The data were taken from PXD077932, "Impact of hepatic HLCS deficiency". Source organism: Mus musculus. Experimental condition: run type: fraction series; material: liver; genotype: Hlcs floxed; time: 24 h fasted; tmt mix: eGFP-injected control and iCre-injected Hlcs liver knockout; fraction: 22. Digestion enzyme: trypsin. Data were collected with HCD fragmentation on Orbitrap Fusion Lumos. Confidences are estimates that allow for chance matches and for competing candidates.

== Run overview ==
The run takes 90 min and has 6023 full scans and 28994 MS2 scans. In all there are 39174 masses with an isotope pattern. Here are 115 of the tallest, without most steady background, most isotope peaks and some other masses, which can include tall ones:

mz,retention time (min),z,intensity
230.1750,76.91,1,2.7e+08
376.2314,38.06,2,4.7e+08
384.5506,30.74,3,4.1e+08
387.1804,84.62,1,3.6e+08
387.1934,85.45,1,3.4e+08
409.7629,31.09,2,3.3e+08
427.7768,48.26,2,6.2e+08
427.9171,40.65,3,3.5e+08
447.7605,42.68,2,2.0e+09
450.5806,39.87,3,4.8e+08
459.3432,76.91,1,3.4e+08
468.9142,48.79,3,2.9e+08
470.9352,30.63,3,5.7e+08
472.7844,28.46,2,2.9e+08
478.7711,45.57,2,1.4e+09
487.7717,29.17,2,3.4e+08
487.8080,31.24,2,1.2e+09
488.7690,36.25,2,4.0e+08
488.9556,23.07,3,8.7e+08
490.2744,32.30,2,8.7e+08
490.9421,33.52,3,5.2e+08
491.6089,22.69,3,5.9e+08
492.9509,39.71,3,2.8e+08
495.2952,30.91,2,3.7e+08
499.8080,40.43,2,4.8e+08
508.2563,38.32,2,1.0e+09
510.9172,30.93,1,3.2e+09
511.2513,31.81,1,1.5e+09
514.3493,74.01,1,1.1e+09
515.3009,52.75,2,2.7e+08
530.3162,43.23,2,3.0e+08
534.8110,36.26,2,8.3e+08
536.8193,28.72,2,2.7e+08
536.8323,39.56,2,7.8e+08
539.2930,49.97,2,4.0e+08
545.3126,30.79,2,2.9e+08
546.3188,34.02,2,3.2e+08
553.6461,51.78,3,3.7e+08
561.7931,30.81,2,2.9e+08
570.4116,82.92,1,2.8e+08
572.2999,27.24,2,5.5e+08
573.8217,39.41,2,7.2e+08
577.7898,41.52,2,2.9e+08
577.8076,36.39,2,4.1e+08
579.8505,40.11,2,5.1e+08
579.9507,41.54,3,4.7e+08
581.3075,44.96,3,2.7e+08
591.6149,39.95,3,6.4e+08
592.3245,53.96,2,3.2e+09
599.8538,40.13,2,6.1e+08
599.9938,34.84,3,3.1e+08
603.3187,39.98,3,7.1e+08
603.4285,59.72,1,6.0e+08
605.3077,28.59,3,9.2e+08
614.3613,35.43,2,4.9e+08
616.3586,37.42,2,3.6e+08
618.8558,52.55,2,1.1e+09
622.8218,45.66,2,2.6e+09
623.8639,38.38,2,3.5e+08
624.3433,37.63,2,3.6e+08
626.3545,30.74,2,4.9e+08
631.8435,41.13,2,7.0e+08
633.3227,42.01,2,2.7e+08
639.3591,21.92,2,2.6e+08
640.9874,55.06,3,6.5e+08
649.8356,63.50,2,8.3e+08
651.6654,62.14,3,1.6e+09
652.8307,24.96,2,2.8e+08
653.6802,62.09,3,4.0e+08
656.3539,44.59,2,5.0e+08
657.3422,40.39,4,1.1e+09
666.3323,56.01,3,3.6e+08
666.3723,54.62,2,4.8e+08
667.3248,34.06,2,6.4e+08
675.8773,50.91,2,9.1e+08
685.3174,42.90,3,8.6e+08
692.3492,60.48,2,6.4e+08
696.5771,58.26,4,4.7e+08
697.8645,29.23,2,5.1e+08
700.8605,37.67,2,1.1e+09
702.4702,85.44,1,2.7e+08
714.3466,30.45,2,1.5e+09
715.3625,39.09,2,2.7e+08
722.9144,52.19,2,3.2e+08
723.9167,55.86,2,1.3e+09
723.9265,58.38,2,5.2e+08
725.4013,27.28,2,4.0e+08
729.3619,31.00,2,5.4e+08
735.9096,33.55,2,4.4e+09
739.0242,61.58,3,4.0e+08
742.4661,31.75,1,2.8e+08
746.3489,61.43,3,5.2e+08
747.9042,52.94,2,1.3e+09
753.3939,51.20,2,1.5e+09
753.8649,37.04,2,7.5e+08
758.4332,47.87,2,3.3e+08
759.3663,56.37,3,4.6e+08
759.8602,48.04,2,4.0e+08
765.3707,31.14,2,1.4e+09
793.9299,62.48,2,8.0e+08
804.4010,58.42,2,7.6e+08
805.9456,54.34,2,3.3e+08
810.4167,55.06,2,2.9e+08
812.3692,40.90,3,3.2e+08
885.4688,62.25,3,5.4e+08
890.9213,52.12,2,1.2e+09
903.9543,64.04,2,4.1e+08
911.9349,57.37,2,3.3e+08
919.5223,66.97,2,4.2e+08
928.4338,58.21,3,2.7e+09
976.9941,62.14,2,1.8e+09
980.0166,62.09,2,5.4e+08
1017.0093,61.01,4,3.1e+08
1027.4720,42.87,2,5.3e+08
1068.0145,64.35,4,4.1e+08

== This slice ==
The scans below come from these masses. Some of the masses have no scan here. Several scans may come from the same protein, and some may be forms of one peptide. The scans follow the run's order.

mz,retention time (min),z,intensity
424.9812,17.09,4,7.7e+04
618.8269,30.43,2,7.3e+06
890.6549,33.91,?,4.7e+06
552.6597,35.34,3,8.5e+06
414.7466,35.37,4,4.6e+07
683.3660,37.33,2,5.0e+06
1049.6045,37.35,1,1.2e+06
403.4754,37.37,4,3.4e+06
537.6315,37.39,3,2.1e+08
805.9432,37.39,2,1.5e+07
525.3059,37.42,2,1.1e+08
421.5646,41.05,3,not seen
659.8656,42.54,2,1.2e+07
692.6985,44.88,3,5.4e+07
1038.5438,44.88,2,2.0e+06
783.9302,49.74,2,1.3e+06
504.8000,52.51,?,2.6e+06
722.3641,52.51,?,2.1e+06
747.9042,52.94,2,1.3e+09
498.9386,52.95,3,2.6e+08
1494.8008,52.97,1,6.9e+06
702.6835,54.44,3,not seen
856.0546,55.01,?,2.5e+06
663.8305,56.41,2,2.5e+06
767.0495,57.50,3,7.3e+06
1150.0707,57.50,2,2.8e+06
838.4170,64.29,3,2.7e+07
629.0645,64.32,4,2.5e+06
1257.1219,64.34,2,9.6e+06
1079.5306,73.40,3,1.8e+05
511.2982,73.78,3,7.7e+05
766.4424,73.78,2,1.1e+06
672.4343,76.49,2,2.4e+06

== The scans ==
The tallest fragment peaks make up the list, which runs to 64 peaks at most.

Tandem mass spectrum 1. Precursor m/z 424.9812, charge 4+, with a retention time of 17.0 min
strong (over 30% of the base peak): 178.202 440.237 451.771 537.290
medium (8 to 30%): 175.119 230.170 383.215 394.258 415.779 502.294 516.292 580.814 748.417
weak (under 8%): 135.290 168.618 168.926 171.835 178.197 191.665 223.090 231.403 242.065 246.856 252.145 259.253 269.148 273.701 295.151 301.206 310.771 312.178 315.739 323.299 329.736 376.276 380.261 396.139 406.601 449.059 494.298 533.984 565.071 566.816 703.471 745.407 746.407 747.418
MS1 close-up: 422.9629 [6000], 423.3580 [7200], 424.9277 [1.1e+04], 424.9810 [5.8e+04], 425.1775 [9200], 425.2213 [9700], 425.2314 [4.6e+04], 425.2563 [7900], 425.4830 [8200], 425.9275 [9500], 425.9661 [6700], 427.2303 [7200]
First choice: (+229.16)-AK(+229.16)EDEEPGAHR
ID confidence: 0.99
Lower-ranked matches: none in contention
Source protein: Serine protease hepsin (Hpn, O35453)
Identified fragments: 175.119 y1, 230.170 tag ion, 269.148 y5++, 295.151 y2-NH3, 301.206 b1, 312.178 y2, 329.736 b2++, 383.215 y3, 394.258 b3++, 440.237 y4, 451.771 b4++, 516.292 b5++, 537.290 y5, 580.814 b6++

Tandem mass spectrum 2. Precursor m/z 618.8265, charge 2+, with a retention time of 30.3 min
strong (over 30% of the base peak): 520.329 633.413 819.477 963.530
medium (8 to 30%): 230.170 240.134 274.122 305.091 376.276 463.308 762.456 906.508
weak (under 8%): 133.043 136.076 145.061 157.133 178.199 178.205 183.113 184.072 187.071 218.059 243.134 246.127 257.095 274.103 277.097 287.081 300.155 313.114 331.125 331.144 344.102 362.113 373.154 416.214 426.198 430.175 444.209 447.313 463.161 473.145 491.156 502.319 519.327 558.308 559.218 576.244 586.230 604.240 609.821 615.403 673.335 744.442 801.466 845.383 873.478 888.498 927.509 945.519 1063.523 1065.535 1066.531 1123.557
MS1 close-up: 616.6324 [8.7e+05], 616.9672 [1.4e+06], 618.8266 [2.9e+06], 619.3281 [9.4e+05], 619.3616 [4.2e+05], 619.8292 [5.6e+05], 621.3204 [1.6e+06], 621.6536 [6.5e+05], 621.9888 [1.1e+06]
First choice: LC(+57.02)GSGELGSK(+229.16)
ID confidence: 0.99
Lower-ranked matches: none in contention
Source protein: ATP-binding cassette sub-family C member 3 (Abcc3, B2RX12)
Identified fragments: 133.043 imm(C(cam)), 145.061 internal-GS, 187.071 internal-GE, 218.059 internal-C(+57.02)G, 230.170 tag ion, 243.134 internal-EL, 246.127 a2, 274.103 internal-SGE, 274.122 b2, 287.081 internal-C(+57.02)GS-H2O, 300.155 internal-GEL, 305.091 internal-C(+57.02)GS, 331.125 internal-GSGE, 331.144 b3, 362.113 internal-C(+57.02)GSG, 376.276 y1, 463.308 y2, 502.319 y3-H2O, 520.329 y3, 576.244 a6, 586.230 b6-H2O, 604.240 b6, 609.821 parent-H2O++, 615.403 y4-H2O, 633.413 y4, 744.442 y5-H2O, 762.456 y5, 801.466 y6-H2O, 819.477 y6, 888.498 y7-H2O, 906.508 y7, 945.519 y8-H2O, 963.530 y8, 1123.557 y9

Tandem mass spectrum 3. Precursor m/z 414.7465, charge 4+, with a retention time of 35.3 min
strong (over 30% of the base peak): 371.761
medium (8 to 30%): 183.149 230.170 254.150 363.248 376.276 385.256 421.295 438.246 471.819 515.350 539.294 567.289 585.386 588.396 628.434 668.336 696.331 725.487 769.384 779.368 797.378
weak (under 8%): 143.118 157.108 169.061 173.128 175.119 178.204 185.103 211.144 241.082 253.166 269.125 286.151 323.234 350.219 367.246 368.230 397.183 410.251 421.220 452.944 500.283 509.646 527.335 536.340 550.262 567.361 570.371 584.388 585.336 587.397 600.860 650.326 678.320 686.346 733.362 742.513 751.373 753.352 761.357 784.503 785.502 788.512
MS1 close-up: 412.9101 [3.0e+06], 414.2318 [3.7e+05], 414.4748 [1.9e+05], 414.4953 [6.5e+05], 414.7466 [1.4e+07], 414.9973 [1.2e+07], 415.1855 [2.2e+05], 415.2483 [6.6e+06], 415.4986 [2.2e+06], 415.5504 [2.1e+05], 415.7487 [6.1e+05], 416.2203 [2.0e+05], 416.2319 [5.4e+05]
First choice: EGIREETVPLRK(+229.16)
ID confidence: 0.99
Lower-ranked matches: none in contention
Source protein: Proteasome subunit beta type-1 (Psmb1, O09061)
Identified fragments: 169.061 b2-H2O, 183.149 internal-PL-CO, 211.144 internal-PL, 230.170 tag ion, 286.151 internal-RE, 323.234 y3++, 363.248 y4-NH3++, 367.246 internal-PLR, 368.230 y10++++, 371.761 y4++, 376.276 y1, 421.295 y5++, 438.246 b4-H2O, 452.944 y9+++, 471.819 y6++, 509.646 y11+++, 515.350 y2-NH3, 527.335 y7-H2O++, 536.340 y7++, 567.289 b5-H2O, 600.860 y8++, 628.434 y3-NH3, 696.331 b6-H2O, 725.487 y4-NH3, 742.513 y4, 797.378 b7-H2O

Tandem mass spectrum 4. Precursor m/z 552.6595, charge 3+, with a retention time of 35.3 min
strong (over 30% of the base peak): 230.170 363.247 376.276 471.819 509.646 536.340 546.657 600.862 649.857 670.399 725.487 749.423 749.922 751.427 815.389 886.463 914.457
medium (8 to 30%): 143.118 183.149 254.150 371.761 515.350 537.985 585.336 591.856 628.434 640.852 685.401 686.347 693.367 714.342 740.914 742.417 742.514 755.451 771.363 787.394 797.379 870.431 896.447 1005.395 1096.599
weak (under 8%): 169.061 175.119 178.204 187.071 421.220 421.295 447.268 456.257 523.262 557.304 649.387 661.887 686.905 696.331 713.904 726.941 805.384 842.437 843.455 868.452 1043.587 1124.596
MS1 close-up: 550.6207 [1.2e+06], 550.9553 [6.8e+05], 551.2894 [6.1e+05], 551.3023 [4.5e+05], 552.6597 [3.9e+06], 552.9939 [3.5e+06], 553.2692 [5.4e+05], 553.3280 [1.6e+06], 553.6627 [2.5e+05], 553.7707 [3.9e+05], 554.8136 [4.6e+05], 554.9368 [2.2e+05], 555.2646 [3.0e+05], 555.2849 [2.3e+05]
The same neutral mass as scan 3, in a different charge state and at about the same time. Shared peaks include that scan's y1, y4, y4++, y5++, y6++, y7++, y8++ and y11+++.
First choice: EGIREETVPLRK(+229.16)
ID confidence: 0.99
Lower-ranked matches: none in contention
Source protein: Proteasome subunit beta type-1 (Psmb1, O09061)
Identified fragments: 169.061 b2-H2O, 187.071 b2, 230.170 tag ion, 363.247 y4-NH3++, 371.761 y4++, 376.276 y1, 421.295 y5++, 456.257 b4, 471.819 y6++, 509.646 y11+++, 515.350 y2-NH3, 536.340 y7++, 546.657 parent-H2O+++, 591.856 y8-H2O++, 600.862 y8++, 628.434 y3-NH3, 640.852 b11++, 670.399 y9-NH3++, 686.347 a6, 696.331 b6-H2O, 714.342 b6, 725.487 y4-NH3, 726.941 y10-NH3++, 742.514 y4, 755.451 y11-NH3++, 787.394 a7, 797.379 b7-H2O, 815.389 b7, 886.463 a8, 896.447 b8-H2O, 914.457 b8, 1096.599 a10, 1124.596 b10

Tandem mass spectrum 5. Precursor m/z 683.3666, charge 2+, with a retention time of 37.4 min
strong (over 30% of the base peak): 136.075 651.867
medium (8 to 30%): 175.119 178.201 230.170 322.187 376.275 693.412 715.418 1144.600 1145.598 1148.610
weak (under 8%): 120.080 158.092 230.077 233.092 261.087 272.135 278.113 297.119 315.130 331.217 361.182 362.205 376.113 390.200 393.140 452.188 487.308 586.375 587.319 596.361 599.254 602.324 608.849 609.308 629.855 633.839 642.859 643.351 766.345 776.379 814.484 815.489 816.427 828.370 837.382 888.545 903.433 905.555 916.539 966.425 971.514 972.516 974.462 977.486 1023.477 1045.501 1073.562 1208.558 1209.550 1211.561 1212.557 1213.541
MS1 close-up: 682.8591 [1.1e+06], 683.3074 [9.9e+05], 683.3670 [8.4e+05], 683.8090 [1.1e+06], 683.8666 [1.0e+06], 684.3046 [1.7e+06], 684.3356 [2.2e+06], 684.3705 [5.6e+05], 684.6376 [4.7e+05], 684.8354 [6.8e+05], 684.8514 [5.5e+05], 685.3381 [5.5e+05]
First choice: (+229.16)-TGVVEVTM(+15.99)ER
ID confidence: 0.90
Lower-ranked matches: none in contention
Source protein: Interferon-inducible GTPase 1 (Iigp1, Q9QZ85)
Identified fragments: 158.092 y1-NH3, 175.119 y1, 230.170 tag ion, 331.217 b1, 487.308 b3, 586.375 b4, 715.418 b5, 814.484 b6, 971.514 y9-CH4SO

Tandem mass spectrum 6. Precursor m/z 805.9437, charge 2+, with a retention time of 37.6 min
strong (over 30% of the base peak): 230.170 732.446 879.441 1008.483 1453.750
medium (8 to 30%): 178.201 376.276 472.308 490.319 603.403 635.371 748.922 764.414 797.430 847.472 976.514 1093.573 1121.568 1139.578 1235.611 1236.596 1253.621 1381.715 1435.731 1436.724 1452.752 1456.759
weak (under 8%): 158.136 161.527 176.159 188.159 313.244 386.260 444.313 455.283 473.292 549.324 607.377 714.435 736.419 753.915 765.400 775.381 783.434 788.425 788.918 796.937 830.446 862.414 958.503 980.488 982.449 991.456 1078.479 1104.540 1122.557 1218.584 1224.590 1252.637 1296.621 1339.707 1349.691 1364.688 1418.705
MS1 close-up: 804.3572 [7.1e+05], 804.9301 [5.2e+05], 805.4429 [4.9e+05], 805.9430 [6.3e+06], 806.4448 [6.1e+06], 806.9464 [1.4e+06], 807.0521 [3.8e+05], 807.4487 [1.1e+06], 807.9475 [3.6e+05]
First choice: NK(+229.16)YEDEINK(+229.16)
ID confidence: 0.99
Lower-ranked matches: none in contention
Source protein: Keratin, type II cytoskeletal 1 (KRT1, P04264, Homo sapiens) (or a close relative), a common contaminant
Identified fragments: 230.170 tag ion, 376.276 y1, 444.313 a2, 455.283 b2-NH3, 472.308 b2, 473.292 y2-NH3, 490.319 y2, 603.403 y3, 607.377 a3, 635.371 b3, 714.435 y4-H2O, 732.446 y4, 736.419 a4, 748.922 y8++, 764.414 b4, 765.400 internal-K(+229.16)YED, 796.937 parent-H2O++, 797.430 parent-NH3++, 830.446 y5-NH3, 847.472 y5, 862.414 b5-NH3, 879.441 b5, 958.503 y6-H2O, 976.514 y6, 980.488 a6, 991.456 b6-NH3, 1008.483 b6, 1093.573 a7, 1104.540 b7-NH3, 1121.568 b7, 1122.557 y7-NH3, 1139.578 y7, 1218.584 b8-NH3, 1235.611 b8

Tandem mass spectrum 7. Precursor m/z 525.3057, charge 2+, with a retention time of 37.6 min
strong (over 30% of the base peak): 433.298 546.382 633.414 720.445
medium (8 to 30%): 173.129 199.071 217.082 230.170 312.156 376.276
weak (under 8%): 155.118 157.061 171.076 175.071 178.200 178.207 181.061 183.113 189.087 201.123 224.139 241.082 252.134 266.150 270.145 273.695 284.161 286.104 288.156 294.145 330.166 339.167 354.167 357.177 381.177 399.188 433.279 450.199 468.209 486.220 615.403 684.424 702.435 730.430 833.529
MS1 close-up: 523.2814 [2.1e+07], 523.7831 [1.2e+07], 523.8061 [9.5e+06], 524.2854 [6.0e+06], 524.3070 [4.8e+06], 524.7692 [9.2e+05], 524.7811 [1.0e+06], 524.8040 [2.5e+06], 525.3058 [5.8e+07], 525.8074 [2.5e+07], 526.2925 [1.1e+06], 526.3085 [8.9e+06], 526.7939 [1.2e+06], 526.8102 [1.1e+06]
First choice: ESLSSIGK(+229.16)
ID confidence: 0.99
Lower-ranked matches: none in contention
Source protein: Protein FAM136A (Fam136a, Q9CR98)
Identified fragments: 157.061 internal-SS-H2O, 173.129 internal-SL-CO, 175.071 internal-SS, 183.113 internal-SL-H2O, 189.087 a2, 199.071 b2-H2O, 201.123 internal-SL, 217.082 b2, 230.170 tag ion, 270.145 internal-SLS-H2O, 288.156 internal-SLS, 312.156 b3-H2O, 330.166 b3, 376.276 y1, 399.188 b4-H2O, 433.298 y2, 486.220 b5-H2O, 546.382 y3, 615.403 y4-H2O, 633.414 y4, 702.435 y5-H2O, 720.445 y5, 833.529 y6

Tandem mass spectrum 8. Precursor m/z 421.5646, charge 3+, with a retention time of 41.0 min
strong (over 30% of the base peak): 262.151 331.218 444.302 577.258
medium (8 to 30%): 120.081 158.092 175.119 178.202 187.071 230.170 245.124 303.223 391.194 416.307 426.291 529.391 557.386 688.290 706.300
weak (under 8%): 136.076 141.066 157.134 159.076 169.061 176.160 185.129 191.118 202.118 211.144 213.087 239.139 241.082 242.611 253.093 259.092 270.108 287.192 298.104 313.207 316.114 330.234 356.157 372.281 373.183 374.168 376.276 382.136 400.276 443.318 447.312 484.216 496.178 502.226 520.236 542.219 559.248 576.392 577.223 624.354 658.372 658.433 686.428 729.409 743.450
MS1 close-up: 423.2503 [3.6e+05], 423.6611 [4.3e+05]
First choice: (+229.16)-TLLEGEESR
ID confidence: 0.99
Lower-ranked matches: none in contention
Source protein: Keratin, type II cytoskeletal 1 (KRT1, P04264, Homo sapiens) (or a close relative), a common contaminant
Identified fragments: 158.092 y1-NH3, 159.076 internal-EG-CO, 169.061 internal-EG-H2O, 175.119 y1, 187.071 internal-EG, 230.170 tag ion, 241.082 internal-EE-H2O, 245.124 y2-NH3, 259.092 internal-EE, 262.151 y2, 298.104 internal-EGE-H2O, 303.223 a1, 316.114 internal-EGE, 331.218 b1, 373.183 y3-H2O, 374.168 y3-NH3, 391.194 y3, 416.307 a2, 426.291 b2-H2O, 444.302 b2, 502.226 y4-H2O, 520.236 y4, 529.391 a3, 557.386 b3, 559.248 y5-H2O, 577.258 y5, 658.433 a4, 686.428 b4, 688.290 y6-H2O, 706.300 y6, 743.450 b5

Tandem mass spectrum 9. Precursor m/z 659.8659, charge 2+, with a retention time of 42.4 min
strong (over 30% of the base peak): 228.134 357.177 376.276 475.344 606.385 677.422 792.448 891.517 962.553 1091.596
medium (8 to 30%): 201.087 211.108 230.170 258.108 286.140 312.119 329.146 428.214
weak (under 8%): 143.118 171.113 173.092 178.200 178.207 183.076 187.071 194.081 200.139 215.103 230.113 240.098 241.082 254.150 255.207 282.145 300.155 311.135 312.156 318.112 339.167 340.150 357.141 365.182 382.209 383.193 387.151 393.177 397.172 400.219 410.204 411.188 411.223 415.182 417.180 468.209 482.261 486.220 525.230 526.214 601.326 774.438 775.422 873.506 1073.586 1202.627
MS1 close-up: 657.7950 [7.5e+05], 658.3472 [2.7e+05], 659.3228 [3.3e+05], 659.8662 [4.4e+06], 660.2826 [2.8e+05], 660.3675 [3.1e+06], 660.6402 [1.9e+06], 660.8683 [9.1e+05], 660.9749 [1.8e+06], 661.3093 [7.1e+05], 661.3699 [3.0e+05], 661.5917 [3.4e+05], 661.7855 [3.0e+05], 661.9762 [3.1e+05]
First choice: VQEAVDAMVK(+229.16)
ID confidence: 0.99
Lower-ranked matches: none in contention
Source protein: Protein FAM136A (Fam136a, Q9CR98)
Identified fragments: 143.118 internal-AV-CO, 171.113 internal-AV, 173.092 internal-EA-CO, 183.076 internal-EA-H2O, 187.071 internal-DA, 200.139 a2, 201.087 internal-EA, 211.108 b2-NH3, 215.103 internal-VD, 228.134 b2, 230.113 internal-QE-CO, 230.170 tag ion, 240.098 internal-QE-H2O, 258.108 internal-QE, 282.145 internal-EAV-H2O, 286.140 internal-AVD, 300.155 internal-EAV, 311.135 internal-QEA-H2O, 318.112 internal-DAM, 329.146 internal-QEA, 339.167 b3-H2O, 340.150 b3-NH3, 357.177 b3, 376.276 y1, 400.219 a4, 410.204 b4-H2O, 411.188 b4-NH3, 415.182 internal-EAVD, 417.180 internal-VDAM, 428.214 b4, 475.344 y2, 601.326 y9-H2O++, 606.385 y3, 677.422 y4, 774.438 y5-H2O, 775.422 y5-NH3, 792.448 y5, 873.506 y6-H2O, 891.517 y6, 962.553 y7, 1073.586 y8-H2O, 1091.596 y8, 1202.627 y9-NH3

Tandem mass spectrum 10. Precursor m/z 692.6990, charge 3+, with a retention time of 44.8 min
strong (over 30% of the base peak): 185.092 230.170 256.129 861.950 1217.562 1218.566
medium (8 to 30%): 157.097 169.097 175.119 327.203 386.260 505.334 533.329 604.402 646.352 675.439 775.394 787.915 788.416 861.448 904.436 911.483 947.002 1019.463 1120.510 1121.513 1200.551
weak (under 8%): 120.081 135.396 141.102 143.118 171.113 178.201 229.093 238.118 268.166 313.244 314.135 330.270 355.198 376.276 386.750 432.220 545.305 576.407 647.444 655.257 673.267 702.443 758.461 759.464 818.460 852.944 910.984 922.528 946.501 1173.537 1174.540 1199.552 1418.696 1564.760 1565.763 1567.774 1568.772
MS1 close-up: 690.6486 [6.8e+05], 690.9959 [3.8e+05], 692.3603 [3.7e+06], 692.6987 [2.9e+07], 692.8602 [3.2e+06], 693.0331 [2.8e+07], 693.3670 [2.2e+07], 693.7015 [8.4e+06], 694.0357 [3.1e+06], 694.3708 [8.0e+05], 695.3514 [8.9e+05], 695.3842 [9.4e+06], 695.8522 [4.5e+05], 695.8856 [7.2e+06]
First choice: SPAVFK(+229.16)PTDEETIQER
ID confidence: 0.99
Lower-ranked matches: none in contention
Source protein: Interferon-inducible GTPase 1 (Iigp1, Q9QZ85)
Identified fragments: 120.081 imm(F), 157.097 a2, 175.119 y1, 185.092 b2, 230.170 tag ion, 238.118 b3-H2O, 256.129 b3, 268.166 internal-PAV, 314.135 internal-PTD, 327.203 a4, 355.198 b4, 432.220 y3, 545.305 y4, 604.402 internal-VFK(+229.16), 646.352 y5, 673.267 internal-PTDEET, 675.439 internal-AVFK(+229.16), 775.394 y6, 787.915 y11++, 861.448 y12++, 904.436 y7, 910.984 y13++, 946.501 y14++, 1019.463 y8, 1120.510 y9, 1121.513 y9 13C, 1199.552 y10-H2O, 1217.562 y10, 1218.566 y10 13C

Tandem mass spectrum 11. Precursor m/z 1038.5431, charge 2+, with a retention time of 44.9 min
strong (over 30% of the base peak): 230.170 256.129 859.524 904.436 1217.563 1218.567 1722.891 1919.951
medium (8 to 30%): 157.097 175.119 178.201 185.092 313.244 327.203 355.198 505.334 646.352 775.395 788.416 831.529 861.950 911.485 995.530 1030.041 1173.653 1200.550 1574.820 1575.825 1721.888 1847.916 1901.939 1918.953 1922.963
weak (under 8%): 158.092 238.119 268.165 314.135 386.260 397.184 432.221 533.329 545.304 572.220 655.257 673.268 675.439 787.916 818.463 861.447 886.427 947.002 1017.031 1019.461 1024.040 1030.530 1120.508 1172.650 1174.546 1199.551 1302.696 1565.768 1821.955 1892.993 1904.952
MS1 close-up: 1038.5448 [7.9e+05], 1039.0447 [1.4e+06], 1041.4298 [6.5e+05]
The same neutral mass as scan 10, at another charge and at about the same time. Recurring here: that scan's y5, y6, y7, y8, y9, y10, y11++ and y12++.
First choice: SPAVFK(+229.16)PTDEETIQER
ID confidence: 0.99
Lower-ranked matches: none in contention
Source protein: Interferon-inducible GTPase 1 (Iigp1, Q9QZ85)
Identified fragments: 157.097 a2, 158.092 y1-NH3, 175.119 y1, 185.092 b2, 230.170 tag ion, 238.119 b3-H2O, 256.129 b3, 268.165 internal-PAV, 314.135 internal-PTD, 327.203 a4, 355.198 b4, 432.221 y3, 505.334 internal-FK(+229.16), 545.304 y4, 572.220 internal-PTDEE, 646.352 y5, 673.268 internal-PTDEET, 675.439 internal-AVFK(+229.16), 775.395 y6, 787.916 y11++, 831.529 a6, 859.524 b6, 861.447 y12++, 886.427 y7-H2O, 904.436 y7, 1019.461 y8, 1120.508 y9, 1172.650 b9, 1199.551 y10-H2O, 1217.563 y10, 1218.567 y10 13C, 1574.820 y11, 1721.888 y12

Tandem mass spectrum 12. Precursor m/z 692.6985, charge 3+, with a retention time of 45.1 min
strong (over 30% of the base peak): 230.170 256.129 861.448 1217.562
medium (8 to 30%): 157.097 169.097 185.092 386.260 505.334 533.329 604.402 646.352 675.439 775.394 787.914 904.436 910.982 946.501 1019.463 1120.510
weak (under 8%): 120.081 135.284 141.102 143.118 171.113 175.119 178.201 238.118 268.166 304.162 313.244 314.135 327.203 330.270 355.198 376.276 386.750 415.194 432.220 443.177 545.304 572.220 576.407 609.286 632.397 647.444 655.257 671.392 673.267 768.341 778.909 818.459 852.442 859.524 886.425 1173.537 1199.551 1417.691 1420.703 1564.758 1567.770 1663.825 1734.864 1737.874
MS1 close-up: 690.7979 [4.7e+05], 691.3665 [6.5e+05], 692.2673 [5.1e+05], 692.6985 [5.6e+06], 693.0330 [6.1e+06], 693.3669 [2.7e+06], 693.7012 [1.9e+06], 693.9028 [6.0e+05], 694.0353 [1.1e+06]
Same precursor as scan 10 and at about the same time. The peaks in common include scan 10's y7, y8, y9, y10, y11++, y12++, y13++ and y14++.
First choice: SPAVFK(+229.16)PTDEETIQER
ID confidence: 0.99
Lower-ranked matches: none in contention
Source protein: Interferon-inducible GTPase 1 (Iigp1, Q9QZ85)
Identified fragments: 120.081 imm(F), 141.102 internal-PA-CO, 143.118 internal-AV-CO, 157.097 a2, 169.097 internal-PA, 171.113 internal-AV, 175.119 y1, 185.092 b2, 230.170 tag ion, 238.118 b3-H2O, 256.129 b3, 268.166 internal-PAV, 304.162 y2, 314.135 internal-PTD, 327.203 a4, 355.198 b4, 415.194 y3-NH3, 432.220 y3, 443.177 internal-PTDE, 505.334 internal-FK(+229.16), 545.304 y4, 572.220 internal-PTDEE, 604.402 internal-VFK(+229.16), 609.286 y10++, 646.352 y5, 671.392 internal-K(+229.16)PTD, 673.267 internal-PTDEET, 675.439 internal-AVFK(+229.16), 775.394 y6, 778.909 y11-H2O++, 787.914 y11++, 852.442 y12-H2O++, 859.524 b6, 861.448 y12++, 886.425 y7-H2O, 904.436 y7, 910.982 y13++, 946.501 y14++, 1019.463 y8, 1120.510 y9, 1199.551 y10-H2O, 1217.562 y10

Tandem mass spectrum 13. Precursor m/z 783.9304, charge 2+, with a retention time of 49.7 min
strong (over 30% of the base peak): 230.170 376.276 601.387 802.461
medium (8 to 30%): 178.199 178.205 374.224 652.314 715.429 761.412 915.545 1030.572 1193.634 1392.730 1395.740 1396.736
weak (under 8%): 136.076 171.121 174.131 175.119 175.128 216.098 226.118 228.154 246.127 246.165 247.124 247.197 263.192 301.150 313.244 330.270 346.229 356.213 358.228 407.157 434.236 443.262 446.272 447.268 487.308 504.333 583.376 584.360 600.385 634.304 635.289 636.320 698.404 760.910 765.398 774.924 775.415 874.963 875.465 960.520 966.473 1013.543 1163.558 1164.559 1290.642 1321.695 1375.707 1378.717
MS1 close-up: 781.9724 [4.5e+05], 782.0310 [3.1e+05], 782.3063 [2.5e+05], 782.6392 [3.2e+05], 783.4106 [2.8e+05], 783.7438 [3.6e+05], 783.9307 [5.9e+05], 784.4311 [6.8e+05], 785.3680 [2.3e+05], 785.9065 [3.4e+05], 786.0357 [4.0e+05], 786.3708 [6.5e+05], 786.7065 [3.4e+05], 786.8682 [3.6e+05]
First choice: no peptide assigned

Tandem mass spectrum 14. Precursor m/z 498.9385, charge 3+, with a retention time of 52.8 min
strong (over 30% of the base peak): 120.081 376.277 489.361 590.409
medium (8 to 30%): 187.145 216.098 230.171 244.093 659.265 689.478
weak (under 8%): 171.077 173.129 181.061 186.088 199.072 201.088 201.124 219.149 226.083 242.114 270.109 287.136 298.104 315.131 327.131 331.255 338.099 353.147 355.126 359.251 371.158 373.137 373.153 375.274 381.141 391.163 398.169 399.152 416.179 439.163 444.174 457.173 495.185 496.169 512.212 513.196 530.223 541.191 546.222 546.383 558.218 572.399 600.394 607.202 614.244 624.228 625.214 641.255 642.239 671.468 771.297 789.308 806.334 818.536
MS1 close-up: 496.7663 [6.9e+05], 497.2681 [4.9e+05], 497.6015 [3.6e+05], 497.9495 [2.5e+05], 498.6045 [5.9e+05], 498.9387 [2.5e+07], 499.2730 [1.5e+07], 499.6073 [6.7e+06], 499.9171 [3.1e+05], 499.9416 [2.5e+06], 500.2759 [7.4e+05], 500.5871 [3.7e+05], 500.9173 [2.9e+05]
First choice: TNAENEFVTIK(+229.16)
ID confidence: 0.99
Lower-ranked matches: none in contention
Source protein: Keratin, type II cytoskeletal 1 (KRT1, P04264, Homo sapiens) (or a close relative), a common contaminant
Identified fragments: 120.081 imm(F), 173.129 internal-VT-CO, 186.088 internal-NA, 199.072 b2-NH3, 201.088 internal-AE, 201.124 internal-VT, 216.098 b2, 226.083 internal-EN-H2O, 230.171 tag ion, 244.093 internal-EN, 270.109 b3-NH3, 287.136 b3, 315.131 internal-NAE, 355.126 internal-ENE-H2O, 359.251 y1-NH3, 373.137 internal-ENE, 373.153 internal-NEF-H2O, 376.277 y1, 391.163 internal-NEF, 398.169 b4-H2O, 399.152 b4-NH3, 416.179 b4, 444.174 internal-AENE, 489.361 y2, 512.212 b5-H2O, 513.196 b5-NH3, 530.223 b5, 572.399 y3-H2O, 590.409 y3, 641.255 b6-H2O, 642.239 b6-NH3, 659.265 b6, 671.468 y4-H2O, 689.478 y4, 789.308 b7-NH3, 806.334 b7, 818.536 y5-H2O

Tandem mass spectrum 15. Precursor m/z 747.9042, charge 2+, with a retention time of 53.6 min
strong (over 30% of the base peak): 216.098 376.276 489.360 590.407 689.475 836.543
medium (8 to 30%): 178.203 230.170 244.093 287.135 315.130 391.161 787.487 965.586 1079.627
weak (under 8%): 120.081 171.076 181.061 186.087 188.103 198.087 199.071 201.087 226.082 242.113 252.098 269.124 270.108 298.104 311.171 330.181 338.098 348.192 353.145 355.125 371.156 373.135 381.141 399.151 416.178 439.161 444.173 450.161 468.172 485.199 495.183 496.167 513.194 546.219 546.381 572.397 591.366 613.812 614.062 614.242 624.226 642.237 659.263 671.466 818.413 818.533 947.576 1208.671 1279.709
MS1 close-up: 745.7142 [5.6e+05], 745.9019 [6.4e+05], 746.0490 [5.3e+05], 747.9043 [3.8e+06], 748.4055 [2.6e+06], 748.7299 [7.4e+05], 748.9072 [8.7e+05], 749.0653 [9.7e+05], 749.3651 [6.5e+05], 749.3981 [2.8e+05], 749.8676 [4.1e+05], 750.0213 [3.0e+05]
Same neutral mass as scan 14, at another charge. The peaks in common include scan 14's b2, b3, b4, b6, y1, y2, y3 and y4.
First choice: TNAENEFVTIK(+229.16)
ID confidence: 0.99
Lower-ranked matches: none in contention
Source protein: Keratin, type II cytoskeletal 1 (KRT1, P04264, Homo sapiens) (or a close relative), a common contaminant
Identified fragments: 120.081 imm(F), 186.087 internal-NA, 188.103 a2, 198.087 b2-H2O, 199.071 b2-NH3, 201.087 internal-AE, 216.098 b2, 226.082 internal-EN-H2O, 230.170 tag ion, 244.093 internal-EN, 269.124 b3-H2O, 270.108 b3-NH3, 287.135 b3, 315.130 internal-NAE, 330.181 internal-FVT-H2O, 348.192 internal-FVT, 355.125 internal-ENE-H2O, 373.135 internal-ENE, 376.276 y1, 391.161 internal-NEF, 399.151 b4-NH3, 416.178 b4, 444.173 internal-AENE, 489.360 y2, 513.194 b5-NH3, 572.397 y3-H2O, 590.407 y3, 642.237 b6-NH3, 659.263 b6, 671.466 y4-H2O, 689.475 y4, 818.533 y5-H2O, 836.543 y5, 947.576 y6-H2O, 965.586 y6, 1079.627 y7, 1208.671 y8, 1279.709 y9

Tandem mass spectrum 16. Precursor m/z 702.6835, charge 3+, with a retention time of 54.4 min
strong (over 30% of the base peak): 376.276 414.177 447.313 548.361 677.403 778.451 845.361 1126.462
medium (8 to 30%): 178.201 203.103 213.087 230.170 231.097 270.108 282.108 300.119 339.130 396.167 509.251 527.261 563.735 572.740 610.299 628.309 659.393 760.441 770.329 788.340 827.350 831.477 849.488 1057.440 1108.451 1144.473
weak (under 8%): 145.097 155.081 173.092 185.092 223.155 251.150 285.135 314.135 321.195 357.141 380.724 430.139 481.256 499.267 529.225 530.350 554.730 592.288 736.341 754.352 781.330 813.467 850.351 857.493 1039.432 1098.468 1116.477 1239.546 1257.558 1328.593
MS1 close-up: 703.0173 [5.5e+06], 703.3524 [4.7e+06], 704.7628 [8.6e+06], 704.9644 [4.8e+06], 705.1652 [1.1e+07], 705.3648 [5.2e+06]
First choice: EFHITC(+57.02)GPDSLATETAK(+229.16)
ID confidence: 0.99
Lower-ranked matches: none in contention
Source protein: Presequence protease, mitochondrial (Pitrm1, Q8K411)
Identified fragments: 145.097 internal-AT-CO, 155.081 internal-GP, 173.092 internal-AT, 185.092 internal-PD-CO, 203.103 internal-TE-CO, 213.087 internal-PD, 223.155 internal-HI-CO, 230.170 tag ion, 231.097 internal-TE, 251.150 internal-HI, 270.108 internal-GPD, 282.108 internal-PDS-H2O, 285.135 internal-FH, 300.119 internal-PDS, 357.141 internal-GPDS, 376.276 y1, 380.724 y5-H2O++, 396.167 b3-H2O, 414.177 b3, 430.139 internal-C(+57.02)GPD, 447.313 y2, 499.267 a4, 509.251 b4-H2O, 527.261 b4, 529.225 b9++, 530.350 y3-H2O, 548.361 y3, 563.735 b10-H2O++, 572.740 b10++, 610.299 b5-H2O, 628.309 b5, 659.393 y4-H2O, 677.403 y4, 760.441 y5-H2O, 770.329 b6-H2O, 778.451 y5, 788.340 b6, 827.350 b7-H2O, 831.477 y6-H2O, 845.361 b7, 849.488 y6, 1039.432 b9-H2O, 1057.440 b9, 1116.477 a10, 1126.462 b10-H2O, 1144.473 b10, 1239.546 b11-H2O, 1257.558 b11, 1328.593 b12

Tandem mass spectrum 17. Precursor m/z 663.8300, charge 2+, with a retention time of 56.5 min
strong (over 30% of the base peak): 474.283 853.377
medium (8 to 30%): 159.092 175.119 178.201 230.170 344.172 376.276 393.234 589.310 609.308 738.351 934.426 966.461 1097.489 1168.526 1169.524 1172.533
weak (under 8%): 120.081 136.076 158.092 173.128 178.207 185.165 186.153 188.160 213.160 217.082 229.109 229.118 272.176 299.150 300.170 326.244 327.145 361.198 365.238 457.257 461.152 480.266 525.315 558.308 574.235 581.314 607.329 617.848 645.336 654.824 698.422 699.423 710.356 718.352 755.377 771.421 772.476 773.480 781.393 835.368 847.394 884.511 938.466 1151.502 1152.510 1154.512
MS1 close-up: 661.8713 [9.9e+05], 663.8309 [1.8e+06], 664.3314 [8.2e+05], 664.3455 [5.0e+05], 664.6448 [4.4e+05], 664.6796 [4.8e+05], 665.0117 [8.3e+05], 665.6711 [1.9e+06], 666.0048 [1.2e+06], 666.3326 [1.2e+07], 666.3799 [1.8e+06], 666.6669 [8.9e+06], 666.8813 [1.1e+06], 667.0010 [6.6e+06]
First choice: (+229.16)-YSEEDIWR
ID confidence: 0.99
Lower-ranked matches: none in contention
Source protein: ATP-binding cassette sub-family C member 3 (Abcc3, B2RX12)
Identified fragments: 136.076 imm(Y), 158.092 y1-NH3, 159.092 imm(W), 175.119 y1, 217.082 internal-SE, 229.118 internal-DI, 230.170 tag ion, 272.176 internal-IW-CO, 300.170 internal-IW, 344.172 y2-NH3, 361.198 y2, 365.238 a1, 393.234 b1, 457.257 y3-NH3, 461.152 internal-SEED, 474.283 y3, 480.266 b2, 581.314 a3, 589.310 y4, 609.308 b3, 654.824 parent-H2O++, 710.356 a4, 718.352 y5, 738.351 b4, 835.368 b5-H2O, 847.394 y6, 853.377 b5, 934.426 y7, 938.466 a6, 966.461 b6

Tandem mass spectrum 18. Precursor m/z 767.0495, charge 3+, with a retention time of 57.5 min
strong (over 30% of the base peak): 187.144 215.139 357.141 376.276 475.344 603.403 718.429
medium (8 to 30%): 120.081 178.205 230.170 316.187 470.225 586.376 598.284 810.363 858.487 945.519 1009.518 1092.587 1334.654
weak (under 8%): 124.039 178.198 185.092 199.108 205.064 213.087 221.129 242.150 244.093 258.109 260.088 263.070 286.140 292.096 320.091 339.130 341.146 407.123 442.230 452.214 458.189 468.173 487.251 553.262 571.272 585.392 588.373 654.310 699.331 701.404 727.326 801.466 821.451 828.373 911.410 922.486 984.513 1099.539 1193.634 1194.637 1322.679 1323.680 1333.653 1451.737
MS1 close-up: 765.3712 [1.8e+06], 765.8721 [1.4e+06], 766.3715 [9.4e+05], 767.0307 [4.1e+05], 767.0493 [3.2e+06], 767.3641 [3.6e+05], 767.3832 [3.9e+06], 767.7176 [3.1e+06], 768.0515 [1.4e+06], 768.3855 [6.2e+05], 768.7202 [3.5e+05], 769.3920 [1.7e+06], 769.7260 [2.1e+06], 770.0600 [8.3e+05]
First choice: TLTPSGDLQETFSGM(+15.99)DQVK(+229.16)
ID confidence: 0.99
Lower-ranked matches: none in contention
Source protein: Presequence protease, mitochondrial (Pitrm1, Q8K411)
Identified fragments: 120.081 imm(F), 185.092 internal-PS, 187.144 a2, 199.108 internal-TP, 205.064 internal-GM(+15.99), 215.139 b2, 230.170 tag ion, 242.150 internal-LQ, 244.093 internal-DQ, 258.109 internal-QE, 260.088 internal-SGD, 263.070 internal-M(+15.99)D, 286.140 internal-TPS, 292.096 internal-SGM(+15.99), 316.187 b3, 320.091 internal-GM(+15.99)D, 357.141 internal-PSGD, 376.276 y1, 407.123 internal-SGM(+15.99)D, 470.225 internal-PSGDL, 475.344 y2, 585.392 y3-H2O, 586.376 y3-NH3, 598.284 internal-PSGDLQ, 603.403 y3, 654.310 b7-H2O, 701.404 y4-NH3, 718.429 y4, 801.466 y5-CH4SO, 858.487 y6-CH4SO, 922.486 y6, 945.519 y7-CH4SO, 1009.518 y7, 1092.587 y8-CH4SO, 1099.539 y18++, 1193.634 y9-CH4SO, 1194.637 y9-CH4SO 13C, 1322.679 y10-CH4SO, 1323.680 y10-CH4SO 13C

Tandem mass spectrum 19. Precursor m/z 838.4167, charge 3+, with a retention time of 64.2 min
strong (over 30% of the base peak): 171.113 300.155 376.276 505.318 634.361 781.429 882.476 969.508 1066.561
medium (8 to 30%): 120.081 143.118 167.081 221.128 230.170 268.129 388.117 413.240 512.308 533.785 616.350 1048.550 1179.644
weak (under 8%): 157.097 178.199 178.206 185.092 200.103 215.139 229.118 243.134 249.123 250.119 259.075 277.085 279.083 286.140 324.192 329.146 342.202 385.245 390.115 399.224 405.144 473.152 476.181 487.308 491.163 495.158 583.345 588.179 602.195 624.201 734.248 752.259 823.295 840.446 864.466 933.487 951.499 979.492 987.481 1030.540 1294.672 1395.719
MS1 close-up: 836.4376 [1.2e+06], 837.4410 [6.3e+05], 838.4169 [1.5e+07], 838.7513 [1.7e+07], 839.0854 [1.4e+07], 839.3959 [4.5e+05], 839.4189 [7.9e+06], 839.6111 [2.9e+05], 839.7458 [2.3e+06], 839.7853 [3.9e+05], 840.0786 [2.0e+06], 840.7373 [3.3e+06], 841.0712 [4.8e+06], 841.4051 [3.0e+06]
First choice: AVEIVAQEM(+15.99)MTDLPSTFEEK(+229.16)
ID confidence: 0.90
Lower-ranked matches: AVEIVAQEMM(+15.99)TDLPSTFEEK(+229.16) 0.05
Source protein: Sterol carrier protein 2 (Scp2, P32020)
Identified fragments (best match): 120.081 imm(F), 143.118 a2, 157.097 internal-PS-CO, 167.081 internal-PS-H2O, 171.113 b2, 185.092 internal-PS, 200.103 internal-AQ, 215.139 internal-EI-CO, 221.128 internal-TF-CO, 229.118 internal-VE, 230.170 tag ion, 243.134 internal-EI, 249.123 internal-TF, 259.075 internal-EM(+15.99)-H2O, 268.129 internal-PST-H2O, 277.085 internal-EM(+15.99), 279.083 internal-M(+15.99)M, 286.140 internal-PST, 300.155 b3, 324.192 internal-VEI-H2O, 329.146 internal-AQE, 342.202 internal-VEI, 376.276 y1, 385.245 a4, 399.224 internal-LPST, 405.144 internal-QEM(+15.99), 413.240 b4, 476.181 internal-AQEM(+15.99), 487.308 y2-H2O, 495.158 internal-M(+15.99)MTD, 505.318 y2, 512.308 b5, 533.785 y7++, 583.345 b6, 616.350 y3-H2O, 634.361 y3, 781.429 y4, 840.446 b8, 864.466 y5-H2O, 882.476 y5, 951.499 y6-H2O, 969.508 y6, 987.481 b9, 1048.550 y7-H2O, 1066.561 y7, 1179.644 y8, 1294.672 y9, 1395.719 y10

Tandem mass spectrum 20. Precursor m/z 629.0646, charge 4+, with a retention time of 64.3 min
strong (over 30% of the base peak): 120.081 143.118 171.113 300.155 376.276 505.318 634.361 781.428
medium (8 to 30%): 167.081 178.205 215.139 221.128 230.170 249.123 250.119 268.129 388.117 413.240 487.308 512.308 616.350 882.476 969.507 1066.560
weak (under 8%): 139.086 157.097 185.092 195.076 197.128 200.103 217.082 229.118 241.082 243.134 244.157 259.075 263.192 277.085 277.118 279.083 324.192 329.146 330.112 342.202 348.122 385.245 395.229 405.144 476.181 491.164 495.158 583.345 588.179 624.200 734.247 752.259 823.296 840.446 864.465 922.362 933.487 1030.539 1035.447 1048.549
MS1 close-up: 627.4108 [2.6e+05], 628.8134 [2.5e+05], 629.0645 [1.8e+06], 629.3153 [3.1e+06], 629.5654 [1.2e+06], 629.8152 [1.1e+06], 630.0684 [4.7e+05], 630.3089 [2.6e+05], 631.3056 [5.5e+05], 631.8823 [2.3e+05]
Same neutral mass as scan 19, at another charge and at about the same time. The peaks in common include scan 19's b8, y1, y2, y3, y4, y5, y6 and y7.
First choice: AVEIVAQEM(+15.99)MTDLPSTFEEK(+229.16)
ID confidence: 0.50
Lower-ranked matches: AVEIVAQEMM(+15.99)TDLPSTFEEK(+229.16) 0.45
Source protein: Sterol carrier protein 2 (Scp2, P32020)
Identified fragments (best match): 120.081 imm(F), 143.118 a2, 157.097 internal-PS-CO, 167.081 internal-PS-H2O, 171.113 b2, 185.092 internal-PS, 200.103 internal-AQ, 215.139 internal-EI-CO, 217.082 internal-TD, 221.128 internal-TF-CO, 229.118 internal-VE, 230.170 tag ion, 243.134 internal-EI, 244.157 y2-H2O++, 249.123 internal-TF, 259.075 internal-EM(+15.99)-H2O, 277.085 internal-EM(+15.99), 277.118 internal-FE, 279.083 internal-M(+15.99)M, 300.155 b3, 324.192 internal-VEI-H2O, 329.146 internal-AQE, 330.112 internal-MTD-H2O, 342.202 internal-VEI, 348.122 internal-MTD, 376.276 y1, 385.245 a4, 395.229 b4-H2O, 405.144 internal-QEM(+15.99), 413.240 b4, 476.181 internal-AQEM(+15.99), 487.308 y2-H2O, 495.158 internal-M(+15.99)MTD, 505.318 y2, 512.308 b5, 583.345 b6, 616.350 y3-H2O, 634.361 y3, 781.428 y4, 840.446 b8, 864.465 y5-H2O, 882.476 y5, 969.507 y6, 1048.549 y7-H2O, 1066.560 y7

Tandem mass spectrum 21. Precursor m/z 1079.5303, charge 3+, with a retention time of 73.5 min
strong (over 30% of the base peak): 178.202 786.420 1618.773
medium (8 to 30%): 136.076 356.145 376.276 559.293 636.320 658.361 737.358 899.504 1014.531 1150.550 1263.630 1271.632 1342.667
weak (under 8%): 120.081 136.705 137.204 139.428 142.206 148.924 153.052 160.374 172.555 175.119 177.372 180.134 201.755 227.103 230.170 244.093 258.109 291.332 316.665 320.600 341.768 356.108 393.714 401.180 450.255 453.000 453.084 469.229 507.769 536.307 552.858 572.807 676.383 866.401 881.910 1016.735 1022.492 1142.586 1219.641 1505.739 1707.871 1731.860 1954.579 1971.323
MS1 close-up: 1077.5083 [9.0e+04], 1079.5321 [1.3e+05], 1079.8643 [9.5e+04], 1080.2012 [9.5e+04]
First choice: (+229.16)-DVDVQIDQEAYLPEEIAGGVEIYNGDR
ID confidence: 0.99
Lower-ranked matches: none in contention
Source protein: V-type proton ATPase subunit E 1 (Atp6v1e1, P50518)
Identified fragments: 136.076 imm(Y), 175.119 y1, 227.103 internal-PE, 230.170 tag ion, 244.093 internal-DQ, 258.109 internal-QE, 356.145 internal-PEE, 469.229 internal-LPEE, 559.293 b3, 658.361 b4, 737.358 y6, 786.420 b5, 866.401 y7, 899.504 b6, 1014.531 b7, 1022.492 y9, 1142.586 b8, 1150.550 y11, 1263.630 y12, 1271.632 b9, 1342.667 b10, 1505.739 b11, 1618.773 y15, 1731.860 y16

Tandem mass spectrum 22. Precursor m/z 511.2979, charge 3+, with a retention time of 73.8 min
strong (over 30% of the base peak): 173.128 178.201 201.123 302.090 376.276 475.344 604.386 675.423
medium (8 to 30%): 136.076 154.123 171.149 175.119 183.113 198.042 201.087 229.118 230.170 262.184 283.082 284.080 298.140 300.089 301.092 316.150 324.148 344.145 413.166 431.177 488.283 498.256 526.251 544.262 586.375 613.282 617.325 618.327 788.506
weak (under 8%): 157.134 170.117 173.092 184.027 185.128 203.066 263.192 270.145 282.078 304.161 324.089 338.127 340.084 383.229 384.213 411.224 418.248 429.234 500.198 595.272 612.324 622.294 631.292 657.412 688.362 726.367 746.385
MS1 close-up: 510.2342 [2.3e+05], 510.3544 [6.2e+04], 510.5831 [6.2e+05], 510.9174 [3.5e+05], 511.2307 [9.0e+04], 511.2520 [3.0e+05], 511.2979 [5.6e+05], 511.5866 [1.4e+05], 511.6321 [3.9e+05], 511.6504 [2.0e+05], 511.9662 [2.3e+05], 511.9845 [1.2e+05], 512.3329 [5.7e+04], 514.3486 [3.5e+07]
First choice: SLDLDSIIAEVK(+229.16)
ID confidence: 0.99
Lower-ranked matches: none in contention
Source protein: Keratin, type II cytoskeletal 1 (KRT1, P04264, Homo sapiens) (or a close relative), a common contaminant
Identified fragments: 157.134 internal-IA-CO, 173.092 internal-AE-CO, 173.128 a2, 183.113 b2-H2O, 185.128 internal-IA, 201.087 internal-AE, 201.123 b2, 203.066 internal-DS, 229.118 internal-LD, 230.170 tag ion, 298.140 b3-H2O, 316.150 b3, 344.145 internal-DLD, 376.276 y1, 411.224 b4-H2O, 429.234 b4, 431.177 internal-DLDS, 475.344 y2, 526.251 b5-H2O, 544.262 b5, 586.375 y3-H2O, 604.386 y3, 613.282 b6-H2O, 631.292 b6, 657.412 y4-H2O, 675.423 y4, 726.367 b7-H2O, 788.506 y5

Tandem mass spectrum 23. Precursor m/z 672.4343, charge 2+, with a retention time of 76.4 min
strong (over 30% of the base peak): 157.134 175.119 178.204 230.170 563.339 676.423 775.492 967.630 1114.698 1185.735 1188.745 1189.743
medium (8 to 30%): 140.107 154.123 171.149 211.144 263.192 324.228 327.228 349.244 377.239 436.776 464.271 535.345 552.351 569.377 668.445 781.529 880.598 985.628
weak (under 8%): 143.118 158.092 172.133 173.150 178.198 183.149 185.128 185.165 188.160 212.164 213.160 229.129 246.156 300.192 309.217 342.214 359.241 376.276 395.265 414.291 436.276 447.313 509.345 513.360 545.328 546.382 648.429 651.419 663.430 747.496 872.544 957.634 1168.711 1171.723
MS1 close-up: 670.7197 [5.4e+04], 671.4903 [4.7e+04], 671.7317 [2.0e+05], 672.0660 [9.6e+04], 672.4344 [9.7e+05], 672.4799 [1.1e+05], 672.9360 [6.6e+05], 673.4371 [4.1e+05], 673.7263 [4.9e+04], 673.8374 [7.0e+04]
First choice: (+229.16)-FSVLVPLLAR
ID confidence: 0.99
Lower-ranked matches: none in contention
Source protein: Peroxisomal coenzyme A diphosphatase NUDT7 (Nudt7, Q99P30)
Identified fragments: 157.134 internal-LA-CO, 158.092 y1-NH3, 175.119 y1, 183.149 internal-PL-CO, 185.128 internal-LA, 185.165 internal-VL-CO, 211.144 internal-PL, 213.160 internal-VL, 229.129 y2-NH3, 230.170 tag ion, 246.156 y2, 300.192 internal-SVL, 324.228 internal-PLL, 342.214 y3-NH3, 349.244 a1, 359.241 y3, 377.239 b1, 395.265 internal-PLLA, 436.276 a2, 464.271 b2, 535.345 a3, 545.328 b3-H2O, 552.351 y5-NH3, 563.339 b3, 569.377 y5, 648.429 a4, 651.419 y6-NH3, 663.430 parent-H2O++, 668.445 y6, 676.423 b4, 747.496 a5, 775.492 b5, 781.529 y7, 872.544 b6, 880.598 y8, 957.634 a7, 967.630 y9, 985.628 b7

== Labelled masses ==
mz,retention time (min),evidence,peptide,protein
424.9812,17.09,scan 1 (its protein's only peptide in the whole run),(+229.16)-AK(+229.16)EDEEPGAHR,Hpn (rests on one peptide)
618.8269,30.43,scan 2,LC(+57.02)GSGELGSK(+229.16),Abcc3
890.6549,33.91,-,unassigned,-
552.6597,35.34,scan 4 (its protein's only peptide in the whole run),EGIREETVPLRK(+229.16),Psmb1 (rests on one peptide)
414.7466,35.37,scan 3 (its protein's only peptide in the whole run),EGIREETVPLRK(+229.16),Psmb1 (rests on one peptide)
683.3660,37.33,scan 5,(+229.16)-TGVVEVTM(+15.99)ER,Iigp1
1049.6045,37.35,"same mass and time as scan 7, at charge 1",ESLSSIGK(+229.16),Fam136a
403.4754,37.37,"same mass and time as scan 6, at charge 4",NK(+229.16)YEDEINK(+229.16),"KRT1 of Homo sapiens (or a close relative), a contaminant"
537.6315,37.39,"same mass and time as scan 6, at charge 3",NK(+229.16)YEDEINK(+229.16),"KRT1 of Homo sapiens (or a close relative), a contaminant"
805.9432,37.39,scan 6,NK(+229.16)YEDEINK(+229.16),"KRT1 of Homo sapiens (or a close relative), a contaminant"
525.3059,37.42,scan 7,ESLSSIGK(+229.16),Fam136a
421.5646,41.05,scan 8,(+229.16)-TLLEGEESR,"KRT1 of Homo sapiens (or a close relative), a contaminant"
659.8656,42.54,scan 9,VQEAVDAMVK(+229.16),Fam136a
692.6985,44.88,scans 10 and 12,SPAVFK(+229.16)PTDEETIQER,Iigp1
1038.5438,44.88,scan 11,SPAVFK(+229.16)PTDEETIQER,Iigp1
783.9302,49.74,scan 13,unassigned,-
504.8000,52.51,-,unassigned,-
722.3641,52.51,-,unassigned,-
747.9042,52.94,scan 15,TNAENEFVTIK(+229.16),"KRT1 of Homo sapiens (or a close relative), a contaminant"
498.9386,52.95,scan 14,TNAENEFVTIK(+229.16),"KRT1 of Homo sapiens (or a close relative), a contaminant"
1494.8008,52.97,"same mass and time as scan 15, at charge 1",TNAENEFVTIK(+229.16),"KRT1 of Homo sapiens (or a close relative), a contaminant"
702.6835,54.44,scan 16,EFHITC(+57.02)GPDSLATETAK(+229.16),Pitrm1
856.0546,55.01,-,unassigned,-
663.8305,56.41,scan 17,(+229.16)-YSEEDIWR,Abcc3
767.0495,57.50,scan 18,TLTPSGDLQETFSGM(+15.99)DQVK(+229.16),Pitrm1
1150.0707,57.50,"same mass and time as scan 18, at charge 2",TLTPSGDLQETFSGM(+15.99)DQVK(+229.16),Pitrm1
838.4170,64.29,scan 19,AVEIVAQEM(+15.99)MTDLPSTFEEK(+229.16) (site uncertain),Scp2
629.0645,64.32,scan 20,AVEIVAQEM(+15.99)MTDLPSTFEEK(+229.16) (site uncertain),Scp2
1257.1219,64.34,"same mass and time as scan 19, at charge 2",AVEIVAQEM(+15.99)MTDLPSTFEEK(+229.16) (site uncertain),Scp2
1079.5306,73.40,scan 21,(+229.16)-DVDVQIDQEAYLPEEIAGGVEIYNGDR,Atp6v1e1
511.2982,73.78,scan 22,SLDLDSIIAEVK(+229.16),"KRT1 of Homo sapiens (or a close relative), a contaminant"
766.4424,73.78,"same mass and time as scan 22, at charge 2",SLDLDSIIAEVK(+229.16),"KRT1 of Homo sapiens (or a close relative), a contaminant"
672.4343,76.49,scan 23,(+229.16)-FSVLVPLLAR,Nudt7

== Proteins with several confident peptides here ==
- Scans 2 and 17: 2 peptides of ATP-binding cassette sub-family C member 3 (Abcc3, B2RX12). These scans cover residues 4-13 and 1386-1393 of its 1523 residues.
- Scans 5, 10, 11 and 12: 2 peptides of Interferon-inducible GTPase 1 (Iigp1, Q9QZ85). These scans cover residues 102-111 and 347-362 of its 413 residues.
- Scans 6, 8, 14, 15 and 22: 4 peptides of Keratin, type II cytoskeletal 1 (KRT1, P04264, Homo sapiens), a common contaminant. These scans cover residues 268-276, 278-288, 344-355 and 484-492 of its 644 residues. 2 of the peptides could also come from a close relative.
- Scans 7 and 9: 2 peptides of Protein FAM136A (Fam136a, Q9CR98). These scans cover residues 9-18 and 131-138 of its 138 residues.
- Scans 16 and 18: 2 peptides of Presequence protease, mitochondrial (Pitrm1, Q8K411). These scans cover residues 308-324 and 729-747 of its 1036 residues.